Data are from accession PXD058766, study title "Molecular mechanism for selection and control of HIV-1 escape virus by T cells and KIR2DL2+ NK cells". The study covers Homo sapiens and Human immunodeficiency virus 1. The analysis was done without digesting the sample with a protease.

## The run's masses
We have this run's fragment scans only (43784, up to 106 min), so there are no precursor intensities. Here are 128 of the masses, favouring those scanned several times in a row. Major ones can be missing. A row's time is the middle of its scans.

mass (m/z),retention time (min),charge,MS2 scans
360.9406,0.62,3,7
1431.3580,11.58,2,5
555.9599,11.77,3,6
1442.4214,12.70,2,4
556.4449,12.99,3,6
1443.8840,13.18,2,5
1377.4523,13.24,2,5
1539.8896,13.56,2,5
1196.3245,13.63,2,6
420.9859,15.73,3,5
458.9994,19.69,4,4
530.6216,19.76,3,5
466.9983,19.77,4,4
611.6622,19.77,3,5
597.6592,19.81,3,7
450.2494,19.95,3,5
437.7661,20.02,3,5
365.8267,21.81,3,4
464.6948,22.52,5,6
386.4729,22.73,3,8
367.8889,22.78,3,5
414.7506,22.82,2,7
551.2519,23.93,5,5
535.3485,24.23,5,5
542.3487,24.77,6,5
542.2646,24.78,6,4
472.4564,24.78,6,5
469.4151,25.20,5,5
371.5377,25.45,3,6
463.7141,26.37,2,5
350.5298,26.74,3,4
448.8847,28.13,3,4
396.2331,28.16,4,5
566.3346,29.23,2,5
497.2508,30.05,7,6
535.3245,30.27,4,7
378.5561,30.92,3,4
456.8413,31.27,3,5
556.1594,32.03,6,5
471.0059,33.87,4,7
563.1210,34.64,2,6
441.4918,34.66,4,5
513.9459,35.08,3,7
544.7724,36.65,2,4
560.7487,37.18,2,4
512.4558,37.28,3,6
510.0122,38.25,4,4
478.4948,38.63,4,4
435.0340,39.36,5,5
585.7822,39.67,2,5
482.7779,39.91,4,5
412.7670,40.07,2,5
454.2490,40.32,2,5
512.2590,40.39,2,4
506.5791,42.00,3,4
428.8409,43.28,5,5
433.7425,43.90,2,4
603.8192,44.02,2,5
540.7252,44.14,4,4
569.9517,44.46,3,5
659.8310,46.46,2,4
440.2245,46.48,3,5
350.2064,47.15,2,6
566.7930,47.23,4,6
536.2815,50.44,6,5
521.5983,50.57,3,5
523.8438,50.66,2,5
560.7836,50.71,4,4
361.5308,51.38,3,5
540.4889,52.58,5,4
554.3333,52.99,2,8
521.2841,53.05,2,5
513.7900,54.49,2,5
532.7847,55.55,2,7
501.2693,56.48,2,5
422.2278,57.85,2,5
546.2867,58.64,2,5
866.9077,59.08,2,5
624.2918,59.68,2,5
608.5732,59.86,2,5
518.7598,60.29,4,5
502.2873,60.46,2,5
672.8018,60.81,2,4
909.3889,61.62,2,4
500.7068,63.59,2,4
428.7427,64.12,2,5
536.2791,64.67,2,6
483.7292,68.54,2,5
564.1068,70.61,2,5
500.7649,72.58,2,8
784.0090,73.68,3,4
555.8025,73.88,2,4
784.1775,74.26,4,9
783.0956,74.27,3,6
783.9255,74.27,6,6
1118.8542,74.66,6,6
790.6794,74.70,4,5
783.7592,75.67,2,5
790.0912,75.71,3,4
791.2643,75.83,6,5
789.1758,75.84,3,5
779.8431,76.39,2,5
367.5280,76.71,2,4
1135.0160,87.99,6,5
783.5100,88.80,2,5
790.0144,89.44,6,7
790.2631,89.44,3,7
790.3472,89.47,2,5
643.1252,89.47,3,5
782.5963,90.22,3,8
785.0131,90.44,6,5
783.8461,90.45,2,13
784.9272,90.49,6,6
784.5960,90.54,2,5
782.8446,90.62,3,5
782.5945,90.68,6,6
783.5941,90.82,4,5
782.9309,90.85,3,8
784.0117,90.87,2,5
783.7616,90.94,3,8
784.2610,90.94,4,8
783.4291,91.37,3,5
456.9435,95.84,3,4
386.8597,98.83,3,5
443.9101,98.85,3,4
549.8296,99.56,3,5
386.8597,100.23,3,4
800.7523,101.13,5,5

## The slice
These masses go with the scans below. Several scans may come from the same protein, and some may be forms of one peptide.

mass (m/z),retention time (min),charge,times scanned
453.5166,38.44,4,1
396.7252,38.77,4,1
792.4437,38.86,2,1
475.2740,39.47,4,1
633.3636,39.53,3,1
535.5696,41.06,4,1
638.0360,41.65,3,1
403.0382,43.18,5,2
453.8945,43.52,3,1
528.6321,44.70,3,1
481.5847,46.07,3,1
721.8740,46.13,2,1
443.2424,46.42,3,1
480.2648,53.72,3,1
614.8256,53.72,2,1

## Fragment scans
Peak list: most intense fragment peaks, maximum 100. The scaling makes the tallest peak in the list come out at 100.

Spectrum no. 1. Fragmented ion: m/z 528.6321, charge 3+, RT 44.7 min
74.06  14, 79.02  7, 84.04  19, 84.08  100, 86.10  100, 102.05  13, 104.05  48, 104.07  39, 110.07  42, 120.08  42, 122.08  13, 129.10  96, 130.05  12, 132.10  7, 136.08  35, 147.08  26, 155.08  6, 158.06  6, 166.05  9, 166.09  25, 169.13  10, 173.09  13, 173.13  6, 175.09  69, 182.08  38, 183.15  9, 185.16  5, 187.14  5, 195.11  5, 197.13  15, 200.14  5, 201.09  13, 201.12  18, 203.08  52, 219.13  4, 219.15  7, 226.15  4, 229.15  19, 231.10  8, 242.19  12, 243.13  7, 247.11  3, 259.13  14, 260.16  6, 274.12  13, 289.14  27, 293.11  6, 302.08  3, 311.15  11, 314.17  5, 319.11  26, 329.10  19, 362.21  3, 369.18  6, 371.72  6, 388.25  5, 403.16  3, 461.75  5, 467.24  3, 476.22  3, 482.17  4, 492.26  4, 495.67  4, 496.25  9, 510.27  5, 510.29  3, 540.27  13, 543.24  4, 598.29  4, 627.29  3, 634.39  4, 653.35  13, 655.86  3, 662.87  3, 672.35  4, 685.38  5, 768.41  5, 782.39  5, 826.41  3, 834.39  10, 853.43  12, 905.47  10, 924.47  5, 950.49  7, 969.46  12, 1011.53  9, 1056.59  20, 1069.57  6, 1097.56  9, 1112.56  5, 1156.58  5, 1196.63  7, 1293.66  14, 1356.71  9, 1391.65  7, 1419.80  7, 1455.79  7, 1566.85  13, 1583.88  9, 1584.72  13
Fragment annotation: 84.04: Q-NH3 immonium, 84.08: K-NH3 immonium, 86.10: L/I immonium, 110.07: H immonium, 120.08: F immonium, 130.05: y(1)-NH3, 147.08: y(1), 243.13: y(2)-NH3, 260.16: y(2), 388.25: y(3), 467.24: b(7)-NH3^2, 634.39: y(5), 662.87: b(10)^2, 685.38: b(5), 950.49: b(7), 1069.57: a(8), 1097.56: b(8), 1196.63: b(9), 1356.71: y(10), 1419.80: b(11)-H2O, 1455.79: y(11), 1583.88: p
ID: KVWRDQHFVKIQ
Chance of being right: 99%
Alternatives: none
From: Transferrin receptor protein 1 (TFRC, P02786)

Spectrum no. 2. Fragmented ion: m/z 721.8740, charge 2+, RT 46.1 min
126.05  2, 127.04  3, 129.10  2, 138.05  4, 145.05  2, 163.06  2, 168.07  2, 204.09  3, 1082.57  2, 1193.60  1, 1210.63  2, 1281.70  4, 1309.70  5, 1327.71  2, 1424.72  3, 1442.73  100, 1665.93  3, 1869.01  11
Fragment annotation: 1082.57: b(9), 1193.60: b(10)-NH3, 1210.63: b(10), 1281.70: a(11), 1309.70: b(11), 1442.73: p
ID: SYTRFSLARQVD
Chance of being right: 90%
Alternatives: none
From: Transferrin receptor protein 1 (TFRC, P02786)

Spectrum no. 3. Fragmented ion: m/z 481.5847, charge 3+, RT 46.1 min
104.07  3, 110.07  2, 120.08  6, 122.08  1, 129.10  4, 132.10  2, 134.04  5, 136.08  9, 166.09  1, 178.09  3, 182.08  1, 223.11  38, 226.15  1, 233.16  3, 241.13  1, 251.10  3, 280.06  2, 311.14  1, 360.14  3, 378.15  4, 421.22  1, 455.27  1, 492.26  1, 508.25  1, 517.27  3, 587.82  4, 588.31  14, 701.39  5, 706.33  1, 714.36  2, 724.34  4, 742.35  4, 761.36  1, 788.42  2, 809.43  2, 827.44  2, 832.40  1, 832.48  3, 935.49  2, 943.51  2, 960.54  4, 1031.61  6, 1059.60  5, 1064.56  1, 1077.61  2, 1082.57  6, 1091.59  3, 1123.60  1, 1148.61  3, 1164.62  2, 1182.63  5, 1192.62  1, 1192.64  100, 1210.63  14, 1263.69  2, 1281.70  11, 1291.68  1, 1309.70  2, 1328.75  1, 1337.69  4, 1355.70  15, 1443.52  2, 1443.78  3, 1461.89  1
The same neutral mass as scan 2, in a different charge state and at about the same time. The peaks in common include scan 2's b(9), b(10) and b(11).
Fragment annotation: 120.08: F immonium, 134.04: y(1), 136.08: Y immonium, 223.11: a(2), 251.10: b(2), 421.22: internal YTR, 455.27: internal ARQV, 492.26: internal TRFS, 508.25: b(4), 517.27: y(4), 587.82: y(10)-H2O^2, 588.31: y(5), 701.39: y(6), 714.36: a(6), 724.34: b(6)-H2O, 742.35: b(6), 788.42: y(7), 935.49: y(8), 1064.56: b(9)-H2O, 1082.57: b(9), 1091.59: y(9), 1182.63: a(10), 1192.62: b(10)-H2O, 1192.64: y(10), 1210.63: b(10), 1281.70: a(11), 1291.68: b(11)-H2O, 1309.70: b(11), 1337.69: y(11)-H2O, 1355.70: y(11)
ID: SYTRFSLARQVD
Chance of being right: 99%
Alternatives: none
From: Transferrin receptor protein 1 (TFRC, P02786)

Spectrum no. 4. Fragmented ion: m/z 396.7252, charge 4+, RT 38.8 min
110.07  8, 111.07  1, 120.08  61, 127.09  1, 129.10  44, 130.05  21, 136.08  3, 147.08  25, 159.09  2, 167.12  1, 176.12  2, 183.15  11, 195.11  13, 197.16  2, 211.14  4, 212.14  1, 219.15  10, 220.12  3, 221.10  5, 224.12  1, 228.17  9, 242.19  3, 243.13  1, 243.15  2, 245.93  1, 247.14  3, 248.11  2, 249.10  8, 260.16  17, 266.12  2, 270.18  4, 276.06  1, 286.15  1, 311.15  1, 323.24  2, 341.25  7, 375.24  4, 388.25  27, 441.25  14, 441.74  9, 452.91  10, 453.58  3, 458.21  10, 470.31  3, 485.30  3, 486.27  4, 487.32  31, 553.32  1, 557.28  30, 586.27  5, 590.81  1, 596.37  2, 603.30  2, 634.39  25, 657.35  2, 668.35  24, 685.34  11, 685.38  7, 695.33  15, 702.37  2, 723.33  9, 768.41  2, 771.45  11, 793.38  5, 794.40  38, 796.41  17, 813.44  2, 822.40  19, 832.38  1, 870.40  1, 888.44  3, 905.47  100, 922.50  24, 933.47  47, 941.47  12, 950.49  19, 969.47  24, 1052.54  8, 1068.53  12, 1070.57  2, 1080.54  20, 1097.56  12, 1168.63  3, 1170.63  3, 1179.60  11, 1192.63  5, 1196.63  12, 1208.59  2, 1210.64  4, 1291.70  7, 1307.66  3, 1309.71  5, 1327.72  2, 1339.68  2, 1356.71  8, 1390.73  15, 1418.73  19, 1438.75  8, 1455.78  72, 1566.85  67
Same neutral mass as scan 1, in a different charge state, but 6 min earlier. Recurring here: that scan's b(8), b(9), y(1), y(2), y(3), y(5), y(10) and y(11).
Fragment annotation: 110.07: H immonium, 111.07: H immonium+i, 120.08: F immonium, 130.05: y(1)-NH3, 147.08: y(1), 159.09: W immonium, 211.14: b(2)-NH3, 219.15: internal FV-CO, 228.17: b(2), 242.19: internal KI, 243.13: y(2)-NH3, 247.14: internal FV, 260.16: y(2), 266.12: internal QH, 286.15: internal VW, 341.25: internal VKI, 375.24: internal FVK, 388.25: y(3), 441.74: y(7)-NH3^2, 452.91: y(10)^3, 458.21: internal WRD, 487.32: y(4), 553.32: b(4)-NH3, 557.28: internal VWRD, 586.27: internal WRDQ, 634.39: y(5), 668.35: b(5)-NH3, 685.38: b(5), 771.45: y(6), 796.41: b(6)-NH3, 813.44: b(6), 922.50: a(7), 933.47: b(7)-NH3, 950.49: b(7), 1080.54: b(8)-NH3, 1097.56: b(8), 1168.63: a(9), 1170.63: y(9), 1179.60: b(9)-NH3, 1196.63: b(9), 1339.68: y(10)-NH3, 1356.71: y(10), 1438.75: y(11)-NH3, 1455.78: y(11)
ID: KVWRDQHFVKIQ
Chance of being right: 99%
Alternatives: none
From: Transferrin receptor protein 1 (TFRC, P02786)

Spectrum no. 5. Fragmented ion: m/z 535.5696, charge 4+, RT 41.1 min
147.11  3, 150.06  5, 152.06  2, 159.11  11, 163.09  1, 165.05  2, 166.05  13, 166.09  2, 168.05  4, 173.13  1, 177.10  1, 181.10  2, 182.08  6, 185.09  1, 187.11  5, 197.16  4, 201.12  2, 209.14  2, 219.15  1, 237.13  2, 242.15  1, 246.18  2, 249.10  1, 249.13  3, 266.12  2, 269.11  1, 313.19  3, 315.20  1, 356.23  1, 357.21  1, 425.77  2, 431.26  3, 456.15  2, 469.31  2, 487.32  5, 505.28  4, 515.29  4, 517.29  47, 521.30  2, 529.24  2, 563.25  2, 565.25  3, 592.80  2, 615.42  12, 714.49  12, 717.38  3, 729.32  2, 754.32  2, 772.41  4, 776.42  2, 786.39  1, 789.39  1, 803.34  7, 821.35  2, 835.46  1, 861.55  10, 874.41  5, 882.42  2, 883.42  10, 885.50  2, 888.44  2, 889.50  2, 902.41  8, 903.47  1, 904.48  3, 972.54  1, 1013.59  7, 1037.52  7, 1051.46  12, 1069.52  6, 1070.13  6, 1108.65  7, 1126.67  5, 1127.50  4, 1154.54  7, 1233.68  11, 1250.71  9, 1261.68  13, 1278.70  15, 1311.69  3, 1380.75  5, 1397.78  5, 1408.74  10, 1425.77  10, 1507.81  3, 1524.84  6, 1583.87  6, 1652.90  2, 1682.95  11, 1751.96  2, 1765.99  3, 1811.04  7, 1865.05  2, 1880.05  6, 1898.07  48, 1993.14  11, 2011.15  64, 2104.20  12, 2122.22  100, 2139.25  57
Fragment annotation: 147.11: y(1), 246.18: y(2), 315.20: internal SKV, 356.23: y(3)-H2O, 357.21: y(3)-NH3, 469.31: y(4)-H2O, 487.32: y(4), 615.42: y(5), 714.49: y(6), 861.55: y(7), 1013.59: b(8), 1070.13: p^2, 1126.67: y(9), 1250.71: a(10), 1261.68: b(10)-NH3, 1278.70: b(10), 1397.78: a(11), 1408.74: b(11)-NH3, 1425.77: b(11), 1507.81: b(12)-NH3, 1524.84: b(12), 1583.87: y(12), 1682.95: y(13), 1811.04: y(14), 1880.05: y(15)-H2O, 1898.07: y(15), 1993.14: b(16), 2011.15: y(16), 2139.25: p
ID: KLSKVWRDQHFVKIQVK
Chance of being right: 99%
Alternatives: none
From: Transferrin receptor protein 1 (TFRC, P02786)

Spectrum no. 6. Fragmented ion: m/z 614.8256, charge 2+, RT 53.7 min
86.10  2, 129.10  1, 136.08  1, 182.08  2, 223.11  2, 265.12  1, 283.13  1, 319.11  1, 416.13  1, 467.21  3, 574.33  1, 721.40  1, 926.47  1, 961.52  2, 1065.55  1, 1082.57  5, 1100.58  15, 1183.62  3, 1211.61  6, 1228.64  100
Relative to scan 3, the neutral mass is about 214.10 Da lighter. Shared peaks include scan 3's b(9). Moved by the same mass: scan 3's y(7) to 574.33 (y(5) here), y(8) to 721.40 (y(6) here).
Fragment annotation: 86.10: L/I immonium, 136.08: Y immonium, 223.11: a(2), 574.33: y(5), 721.40: y(6), 926.47: b(8), 961.52: y(8)-NH3, 1065.55: b(9)-NH3, 1082.57: b(9), 1228.64: p
ID: SYTRFSLARQ
Chance of being right: 90%
Alternatives: none
From: Transferrin receptor protein 1 (TFRC, P02786)

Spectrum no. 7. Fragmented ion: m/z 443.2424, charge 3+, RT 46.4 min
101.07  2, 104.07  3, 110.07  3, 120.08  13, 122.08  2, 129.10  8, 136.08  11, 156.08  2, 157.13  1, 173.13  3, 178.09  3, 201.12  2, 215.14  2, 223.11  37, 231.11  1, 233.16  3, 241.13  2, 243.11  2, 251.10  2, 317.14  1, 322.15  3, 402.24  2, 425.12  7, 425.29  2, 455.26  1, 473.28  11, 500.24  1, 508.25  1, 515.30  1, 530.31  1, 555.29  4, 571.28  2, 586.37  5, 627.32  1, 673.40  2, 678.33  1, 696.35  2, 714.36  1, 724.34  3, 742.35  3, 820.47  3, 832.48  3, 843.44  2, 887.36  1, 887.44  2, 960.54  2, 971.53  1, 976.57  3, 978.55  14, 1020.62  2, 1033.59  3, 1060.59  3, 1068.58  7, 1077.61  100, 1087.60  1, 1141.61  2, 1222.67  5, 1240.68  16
Against scan 3, this peptide measures about 115.03 Da lighter. Shared peaks include that scan's b(2), b(4) and b(6). Shifted by that mass: scan 3's y(4) to 402.24 (y(3) here), y(5) to 473.28 (y(4) here), y(6) to 586.37 (y(5) here), y(7) to 673.40 (y(6) here), y(8) to 820.47 (y(7) here).
Fragment annotation: 101.07: Q immonium, 120.08: F immonium, 136.08: Y immonium, 173.13: internal SL-CO, 201.12: internal SL, 223.11: a(2), 251.10: b(2), 402.24: y(3), 473.28: y(4), 508.25: b(4), 530.31: y(9)-H2O^2, 586.37: y(5), 673.40: y(6), 714.36: a(6), 724.34: b(6)-H2O, 742.35: b(6), 820.47: y(7), 976.57: y(8), 1060.59: y(9)-NH3, 1077.61: y(9), 1222.67: y(10)-H2O, 1240.68: y(10)
ID: SYTRFSLARQV
Chance of being right: 99%
Alternatives: none
From: Transferrin receptor protein 1 (TFRC, P02786)

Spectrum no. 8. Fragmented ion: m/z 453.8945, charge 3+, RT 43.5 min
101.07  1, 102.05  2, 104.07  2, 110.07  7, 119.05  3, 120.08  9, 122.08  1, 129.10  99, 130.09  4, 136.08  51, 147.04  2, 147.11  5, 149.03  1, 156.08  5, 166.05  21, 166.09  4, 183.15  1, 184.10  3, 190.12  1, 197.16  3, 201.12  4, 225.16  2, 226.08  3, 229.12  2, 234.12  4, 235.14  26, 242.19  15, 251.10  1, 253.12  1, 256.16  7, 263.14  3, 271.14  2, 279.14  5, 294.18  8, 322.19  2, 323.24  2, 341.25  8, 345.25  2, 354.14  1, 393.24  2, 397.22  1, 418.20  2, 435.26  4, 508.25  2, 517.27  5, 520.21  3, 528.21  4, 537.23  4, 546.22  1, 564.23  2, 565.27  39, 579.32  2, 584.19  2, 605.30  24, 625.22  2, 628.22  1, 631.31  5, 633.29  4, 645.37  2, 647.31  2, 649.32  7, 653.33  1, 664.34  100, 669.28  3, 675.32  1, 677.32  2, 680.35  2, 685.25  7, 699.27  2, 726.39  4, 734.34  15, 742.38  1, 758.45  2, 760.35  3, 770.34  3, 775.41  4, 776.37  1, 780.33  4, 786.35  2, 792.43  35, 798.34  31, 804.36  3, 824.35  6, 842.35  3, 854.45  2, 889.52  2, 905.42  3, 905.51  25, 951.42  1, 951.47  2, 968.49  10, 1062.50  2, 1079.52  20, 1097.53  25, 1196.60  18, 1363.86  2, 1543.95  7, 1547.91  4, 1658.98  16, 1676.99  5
Fragment annotation: 101.07: Q immonium, 102.05: E immonium, 120.08: F immonium, 129.10: y(1)-H2O, 130.09: y(1)-NH3, 136.08: Y immonium, 147.11: y(1), 235.14: a(2), 263.14: b(2), 294.18: y(2), 579.32: y(4), 726.39: y(5), 854.45: y(6), 951.47: y(7)-NH3, 968.49: y(7), 1079.52: y(8)-H2O, 1097.53: y(8), 1196.60: y(9)
ID: YVENQFREFK
Chance of being right: 99%
Alternatives: none
From: Transferrin receptor protein 1 (TFRC, P02786)

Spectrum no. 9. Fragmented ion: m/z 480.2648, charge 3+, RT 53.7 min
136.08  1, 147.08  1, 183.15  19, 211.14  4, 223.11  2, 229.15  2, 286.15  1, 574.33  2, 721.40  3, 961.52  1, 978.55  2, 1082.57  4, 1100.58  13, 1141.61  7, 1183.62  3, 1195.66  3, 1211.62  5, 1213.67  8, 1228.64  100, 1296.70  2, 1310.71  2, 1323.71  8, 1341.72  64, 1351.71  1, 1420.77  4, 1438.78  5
Fragment annotation: 136.08: Y immonium, 147.08: y(1), 183.15: a(2), 211.14: b(2), 286.15: y(2)-NH3, 574.33: y(5), 721.40: y(6), 961.52: y(8)-NH3, 978.55: y(8), 1141.61: y(9), 1211.62: y(10)-NH3, 1228.64: y(10), 1323.71: y(11)-H2O, 1341.72: y(11), 1438.78: p
ID: PLSYTRFSLARQ
Chance of being right: 99%
Alternatives: none
From: Transferrin receptor protein 1 (TFRC, P02786)

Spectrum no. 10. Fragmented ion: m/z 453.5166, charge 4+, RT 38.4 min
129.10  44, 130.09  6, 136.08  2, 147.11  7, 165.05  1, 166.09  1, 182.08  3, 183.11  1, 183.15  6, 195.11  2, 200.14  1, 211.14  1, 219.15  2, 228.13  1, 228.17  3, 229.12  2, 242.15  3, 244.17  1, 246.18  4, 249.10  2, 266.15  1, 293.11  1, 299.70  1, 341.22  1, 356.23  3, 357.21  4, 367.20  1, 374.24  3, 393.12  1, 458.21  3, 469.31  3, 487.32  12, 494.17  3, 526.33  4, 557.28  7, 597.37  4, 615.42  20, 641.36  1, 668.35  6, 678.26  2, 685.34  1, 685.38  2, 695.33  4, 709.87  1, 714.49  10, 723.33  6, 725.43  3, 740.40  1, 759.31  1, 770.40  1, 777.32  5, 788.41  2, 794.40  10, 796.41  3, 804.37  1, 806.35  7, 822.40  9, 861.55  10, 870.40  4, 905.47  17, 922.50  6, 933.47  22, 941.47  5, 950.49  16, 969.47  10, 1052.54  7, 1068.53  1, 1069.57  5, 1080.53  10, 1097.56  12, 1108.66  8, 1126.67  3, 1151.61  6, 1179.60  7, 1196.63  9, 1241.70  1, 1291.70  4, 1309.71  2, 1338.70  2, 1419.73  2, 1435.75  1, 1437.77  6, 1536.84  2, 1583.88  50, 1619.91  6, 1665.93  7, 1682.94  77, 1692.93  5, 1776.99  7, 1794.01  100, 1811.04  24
Compared with scan 1, this peptide measures about 227.16 Da heavier. Shared peaks include scan 1's b(5), b(7), b(8) and b(9). Shifted by that mass: that scan's y(1) to 374.24 (y(3) here), y(2) to 487.32 (y(4) here), y(3) to 615.42 (y(5) here), y(5) to 861.55 (y(7) here), y(10) to 1583.88 (y(12) here).
Fragment annotation: 129.10: y(1)-H2O, 130.09: y(1)-NH3, 147.11: y(1), 200.14: internal QV-CO, 211.14: b(2)-NH3, 228.13: internal QV, 228.17: b(2), 242.15: internal IQ, 244.17: y(4)^2, 246.18: y(2), 299.70: y(5)-NH3^2, 341.22: internal IQV, 356.23: y(3)-H2O, 357.21: y(3)-NH3, 374.24: y(3), 458.21: internal WRD, 469.31: y(4)-H2O, 487.32: y(4), 557.28: internal VWRD, 615.42: y(5), 668.35: b(5)-NH3, 685.38: b(5), 714.49: y(6), 796.41: b(6)-NH3, 861.55: y(7), 922.50: a(7), 933.47: b(7)-NH3, 950.49: b(7), 1069.57: a(8), 1080.53: b(8)-NH3, 1097.56: b(8), 1126.67: y(9), 1179.60: b(9)-NH3, 1196.63: b(9), 1241.70: y(10), 1583.88: y(12), 1665.93: y(13)-NH3, 1682.94: y(13), 1811.04: p
ID: KVWRDQHFVKIQVK
Chance of being right: 99%
Alternatives: none
From: Transferrin receptor protein 1 (TFRC, P02786)

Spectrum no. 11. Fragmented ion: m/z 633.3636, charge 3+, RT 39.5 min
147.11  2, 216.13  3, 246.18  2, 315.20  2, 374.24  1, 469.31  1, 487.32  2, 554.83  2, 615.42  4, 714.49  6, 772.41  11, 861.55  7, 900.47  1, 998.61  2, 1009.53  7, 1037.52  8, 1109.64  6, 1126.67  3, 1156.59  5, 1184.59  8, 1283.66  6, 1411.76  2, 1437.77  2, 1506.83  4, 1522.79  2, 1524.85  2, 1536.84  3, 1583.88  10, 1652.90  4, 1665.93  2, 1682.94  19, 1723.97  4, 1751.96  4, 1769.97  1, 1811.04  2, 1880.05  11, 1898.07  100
Compared with scan 10, the neutral mass is about 87.03 Da heavier. Shared peaks include scan 10's y(3), y(4), y(5), y(6), y(7), y(9), y(12) and y(13). Moved by the same mass: scan 10's b(2) to 315.20 (b(3) here), b(5) to 772.41 (b(6) here), b(7) to 1037.52 (b(8) here), b(8) to 1184.59 (b(9) here), b(9) to 1283.66 (b(10) here).
Fragment annotation: 147.11: y(1), 216.13: b(2), 246.18: y(2), 315.20: b(3), 374.24: y(3), 469.31: y(4)-H2O, 487.32: y(4), 615.42: y(5), 714.49: y(6), 772.41: b(6), 861.55: y(7), 900.47: b(7), 998.61: y(8), 1009.53: a(8), 1037.52: b(8), 1109.64: y(9)-NH3, 1126.67: y(9), 1156.59: a(9), 1184.59: b(9), 1283.66: b(10), 1411.76: b(11), 1506.83: b(12)-H2O, 1524.85: b(12), 1583.88: y(12), 1652.90: b(13), 1665.93: y(13)-NH3, 1682.94: y(13), 1723.97: a(14), 1751.96: b(14), 1811.04: y(14), 1898.07: p
ID: SKVWRDQHFVKIQVK
Chance of being right: 99%
Alternatives: none
From: Transferrin receptor protein 1 (TFRC, P02786)

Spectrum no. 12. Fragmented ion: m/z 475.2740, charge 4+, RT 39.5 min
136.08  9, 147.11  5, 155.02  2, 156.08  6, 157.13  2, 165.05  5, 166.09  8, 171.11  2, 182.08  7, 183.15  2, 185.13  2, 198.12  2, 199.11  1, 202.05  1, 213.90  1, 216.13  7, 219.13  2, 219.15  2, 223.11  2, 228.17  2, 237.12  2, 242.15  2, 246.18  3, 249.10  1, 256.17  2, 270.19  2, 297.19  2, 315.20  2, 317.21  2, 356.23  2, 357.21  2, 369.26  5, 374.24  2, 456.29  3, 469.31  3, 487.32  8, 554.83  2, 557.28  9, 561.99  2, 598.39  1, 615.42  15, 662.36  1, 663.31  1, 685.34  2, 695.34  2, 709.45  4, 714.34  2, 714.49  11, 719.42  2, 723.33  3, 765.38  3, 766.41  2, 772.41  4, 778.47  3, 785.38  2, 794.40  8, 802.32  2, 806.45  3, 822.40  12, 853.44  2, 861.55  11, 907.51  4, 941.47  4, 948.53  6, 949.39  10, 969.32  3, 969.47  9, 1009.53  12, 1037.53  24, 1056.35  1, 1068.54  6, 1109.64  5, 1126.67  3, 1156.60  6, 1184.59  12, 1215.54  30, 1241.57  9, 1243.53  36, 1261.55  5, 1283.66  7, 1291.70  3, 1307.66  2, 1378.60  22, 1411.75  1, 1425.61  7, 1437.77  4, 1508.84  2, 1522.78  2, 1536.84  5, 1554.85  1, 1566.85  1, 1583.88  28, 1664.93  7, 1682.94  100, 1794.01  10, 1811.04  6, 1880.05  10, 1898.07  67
The same neutral mass as scan 11, at another charge and at about the same time. Recurring here: scan 11's y(4), y(5), y(6), y(7), y(9), y(12), y(13) and y(14).
Fragment annotation: 147.11: y(1), 198.12: b(2)-H2O, 199.11: b(2)-NH3, 216.13: b(2), 228.17: y(2)-H2O, 242.15: internal IQ, 246.18: y(2), 297.19: b(3)-H2O, 315.20: b(3), 356.23: y(3)-H2O, 357.21: y(3)-NH3, 374.24: y(3), 469.31: y(4)-H2O, 487.32: y(4), 557.28: internal VWRD, 598.39: y(5)-NH3, 615.42: y(5), 714.49: y(6), 772.41: b(6), 861.55: y(7), 1009.53: a(8), 1037.53: b(8), 1109.64: y(9)-NH3, 1126.67: y(9), 1156.60: a(9), 1184.59: b(9), 1283.66: b(10), 1411.75: b(11), 1566.85: y(12)-NH3, 1583.88: y(12), 1664.93: y(13)-H2O, 1682.94: y(13), 1794.01: y(14)-NH3, 1811.04: y(14), 1898.07: p
ID: SKVWRDQHFVKIQVK
Chance of being right: 99%
Alternatives: none
From: Transferrin receptor protein 1 (TFRC, P02786)

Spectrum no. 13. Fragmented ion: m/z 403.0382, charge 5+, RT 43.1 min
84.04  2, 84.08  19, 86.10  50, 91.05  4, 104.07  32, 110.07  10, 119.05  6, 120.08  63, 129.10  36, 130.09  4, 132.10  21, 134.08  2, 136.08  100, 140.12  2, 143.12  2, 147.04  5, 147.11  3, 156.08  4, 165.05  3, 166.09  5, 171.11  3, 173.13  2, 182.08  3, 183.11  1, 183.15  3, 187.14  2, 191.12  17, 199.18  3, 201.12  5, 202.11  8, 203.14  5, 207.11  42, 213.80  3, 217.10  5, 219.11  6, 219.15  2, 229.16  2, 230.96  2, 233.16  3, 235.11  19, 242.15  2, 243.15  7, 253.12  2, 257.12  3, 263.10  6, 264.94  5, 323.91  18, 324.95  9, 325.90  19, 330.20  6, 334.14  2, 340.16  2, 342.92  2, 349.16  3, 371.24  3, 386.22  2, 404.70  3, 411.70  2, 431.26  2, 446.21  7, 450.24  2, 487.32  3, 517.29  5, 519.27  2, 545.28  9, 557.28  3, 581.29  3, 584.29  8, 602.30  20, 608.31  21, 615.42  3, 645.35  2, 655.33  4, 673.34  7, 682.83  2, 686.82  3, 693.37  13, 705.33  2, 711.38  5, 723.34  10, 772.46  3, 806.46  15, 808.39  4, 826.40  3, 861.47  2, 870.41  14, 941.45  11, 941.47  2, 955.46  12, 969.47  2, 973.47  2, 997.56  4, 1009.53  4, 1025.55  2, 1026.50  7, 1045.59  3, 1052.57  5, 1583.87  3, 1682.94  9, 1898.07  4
Compared with scan 11, this peptide measures about 113.09 Da heavier. Shared peaks include that scan's y(1), y(4), y(5), y(12) and y(13).
Fragment annotation: 84.04: Q-NH3 immonium, 84.08: K-NH3 immonium, 86.10: L/I immonium, 110.07: H immonium, 120.08: F immonium, 129.10: y(1)-H2O, 130.09: y(1)-NH3, 147.11: y(1), 173.13: a(2), 183.11: b(2)-H2O, 201.12: b(2), 487.32: y(4), 615.42: y(5), 1583.87: y(12), 1682.94: y(13), 1898.07: y(15)
ID: LSKVWRDQHFVKIQVK
Chance of being right: 90%
Alternatives: none
From: Transferrin receptor protein 1 (TFRC, P02786)

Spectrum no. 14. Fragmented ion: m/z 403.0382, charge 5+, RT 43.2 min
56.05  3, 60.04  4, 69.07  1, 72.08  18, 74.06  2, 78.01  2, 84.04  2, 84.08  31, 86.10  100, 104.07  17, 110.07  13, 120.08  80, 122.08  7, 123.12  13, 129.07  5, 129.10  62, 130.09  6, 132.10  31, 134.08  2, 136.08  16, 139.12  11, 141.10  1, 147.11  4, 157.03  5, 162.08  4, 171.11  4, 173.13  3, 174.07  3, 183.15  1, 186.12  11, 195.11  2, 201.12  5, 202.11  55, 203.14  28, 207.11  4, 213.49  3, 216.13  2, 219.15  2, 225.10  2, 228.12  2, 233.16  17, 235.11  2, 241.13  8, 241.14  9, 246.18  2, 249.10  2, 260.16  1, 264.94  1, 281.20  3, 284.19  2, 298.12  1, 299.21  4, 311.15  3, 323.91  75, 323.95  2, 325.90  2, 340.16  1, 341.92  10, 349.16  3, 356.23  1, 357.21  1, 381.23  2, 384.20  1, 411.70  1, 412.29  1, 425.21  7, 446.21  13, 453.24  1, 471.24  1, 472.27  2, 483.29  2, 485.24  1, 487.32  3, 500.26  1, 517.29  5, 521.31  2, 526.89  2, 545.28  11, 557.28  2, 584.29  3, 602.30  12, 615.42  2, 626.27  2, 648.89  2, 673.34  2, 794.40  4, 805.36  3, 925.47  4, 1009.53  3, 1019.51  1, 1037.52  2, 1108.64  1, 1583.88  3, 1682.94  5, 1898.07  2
The same precursor as scan 13 and at about the same time. Shared peaks include that scan's b(2), y(1), y(4), y(5), y(12), y(13) and y(15).
Fragment annotation: 60.04: S immonium, 72.08: V immonium, 74.06: y(1)^2, 84.04: Q-NH3 immonium, 84.08: K-NH3 immonium, 86.10: L/I immonium, 110.07: H immonium, 120.08: F immonium, 129.10: y(1)-H2O, 130.09: y(1)-NH3, 147.11: y(1), 173.13: a(2), 201.12: b(2), 246.18: y(2), 356.23: y(3)-H2O, 357.21: y(3)-NH3, 384.20: internal HFV, 487.32: y(4), 557.28: internal VWRD, 615.42: y(5), 1583.88: y(12), 1682.94: y(13), 1898.07: y(15)
ID: LSKVWRDQHFVKIQVK
Chance of being right: 99%
Alternatives: none
From: Transferrin receptor protein 1 (TFRC, P02786)

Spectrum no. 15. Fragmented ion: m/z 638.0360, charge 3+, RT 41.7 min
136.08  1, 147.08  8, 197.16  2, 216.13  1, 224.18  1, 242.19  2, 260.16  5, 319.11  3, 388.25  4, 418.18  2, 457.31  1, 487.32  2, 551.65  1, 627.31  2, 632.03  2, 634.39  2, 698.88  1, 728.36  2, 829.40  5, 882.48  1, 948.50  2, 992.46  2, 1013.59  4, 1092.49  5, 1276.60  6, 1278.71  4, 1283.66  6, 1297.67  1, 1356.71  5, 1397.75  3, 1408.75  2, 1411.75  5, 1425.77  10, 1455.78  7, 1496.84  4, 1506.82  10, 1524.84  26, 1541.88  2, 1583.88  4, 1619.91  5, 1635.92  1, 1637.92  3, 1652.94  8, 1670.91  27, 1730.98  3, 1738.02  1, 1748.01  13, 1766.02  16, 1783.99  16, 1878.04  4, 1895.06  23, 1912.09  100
Compared with scan 5, this peptide measures about 227.16 Da lighter. Recurring here: scan 5's b(8), b(10), b(11) and b(12). Shifted by that mass: that scan's y(4) to 260.16 (y(2) here), y(5) to 388.25 (y(3) here), y(6) to 487.32 (y(4) here), y(7) to 634.39 (y(5) here), y(12) to 1356.71 (y(10) here).
Fragment annotation: 147.08: y(1), 216.13: internal SK, 224.18: b(2)-H2O, 242.19: b(2), 260.16: y(2), 388.25: y(3), 457.31: b(4), 487.32: y(4), 632.03: p-H2O^3, 634.39: y(5), 882.48: y(7)-NH3, 1013.59: b(8), 1278.71: b(10), 1356.71: y(10), 1408.75: b(11)-NH3, 1425.77: b(11), 1455.78: y(11), 1496.84: a(12), 1506.82: b(12)-H2O, 1524.84: b(12), 1583.88: y(12), 1635.92: b(13)-NH3, 1652.94: b(13), 1670.91: y(13), 1738.02: a(14), 1748.01: b(14)-H2O, 1766.02: b(14), 1783.99: y(14), 1912.09: p
ID: KLSKVWRDQHFVKIQ
Chance of being right: 99%
Alternatives: none
From: Transferrin receptor protein 1 (TFRC, P02786)

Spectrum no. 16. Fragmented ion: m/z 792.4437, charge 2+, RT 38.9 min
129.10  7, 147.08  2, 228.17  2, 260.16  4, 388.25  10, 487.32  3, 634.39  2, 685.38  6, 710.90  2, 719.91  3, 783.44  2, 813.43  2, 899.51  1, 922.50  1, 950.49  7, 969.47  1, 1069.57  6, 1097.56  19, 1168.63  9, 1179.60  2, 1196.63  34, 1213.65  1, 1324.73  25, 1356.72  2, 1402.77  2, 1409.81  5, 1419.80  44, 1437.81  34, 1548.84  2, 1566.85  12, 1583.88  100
The same neutral mass as scan 4, at another charge and at about the same time. The peaks in common include scan 4's b(8), b(9), y(1), y(2), y(3), y(4), y(5) and y(10).
Fragment annotation: 147.08: y(1), 228.17: b(2), 260.16: y(2), 388.25: y(3), 487.32: y(4), 634.39: y(5), 685.38: b(5), 783.44: p-H2O^2, 813.43: b(6), 899.51: y(7), 922.50: a(7), 950.49: b(7), 1069.57: a(8), 1097.56: b(8), 1168.63: a(9), 1179.60: b(9)-NH3, 1196.63: b(9), 1324.73: b(10), 1356.72: y(10), 1409.81: a(11), 1419.80: b(11)-H2O, 1437.81: b(11), 1583.88: p
ID: KVWRDQHFVKIQ
Chance of being right: 99%
Alternatives: none
From: Transferrin receptor protein 1 (TFRC, P02786)

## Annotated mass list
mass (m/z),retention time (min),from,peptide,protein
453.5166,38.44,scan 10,KVWRDQHFVKIQVK,TFRC
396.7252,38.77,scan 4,KVWRDQHFVKIQ,TFRC
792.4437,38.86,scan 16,KVWRDQHFVKIQ,TFRC
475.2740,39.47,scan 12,SKVWRDQHFVKIQVK,TFRC
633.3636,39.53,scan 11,SKVWRDQHFVKIQVK,TFRC
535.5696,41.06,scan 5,KLSKVWRDQHFVKIQVK,TFRC
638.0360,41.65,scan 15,KLSKVWRDQHFVKIQ,TFRC
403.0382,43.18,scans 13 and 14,LSKVWRDQHFVKIQVK,TFRC
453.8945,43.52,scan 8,YVENQFREFK,TFRC
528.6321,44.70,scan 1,KVWRDQHFVKIQ,TFRC
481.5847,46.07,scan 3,SYTRFSLARQVD,TFRC
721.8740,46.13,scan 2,SYTRFSLARQVD,TFRC
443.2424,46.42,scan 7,SYTRFSLARQV,TFRC
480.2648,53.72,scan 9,PLSYTRFSLARQ,TFRC
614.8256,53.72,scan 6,SYTRFSLARQ,TFRC

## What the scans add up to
- Scans 1, 2, 3, 4, 5, 6, 7, 8, 9, 10, 11, 12, 13, 14, 15 and 16: 11 peptides of Transferrin receptor protein 1 (TFRC, P02786). These scans cover residues 17-30 and 168-193 of its 760 residues.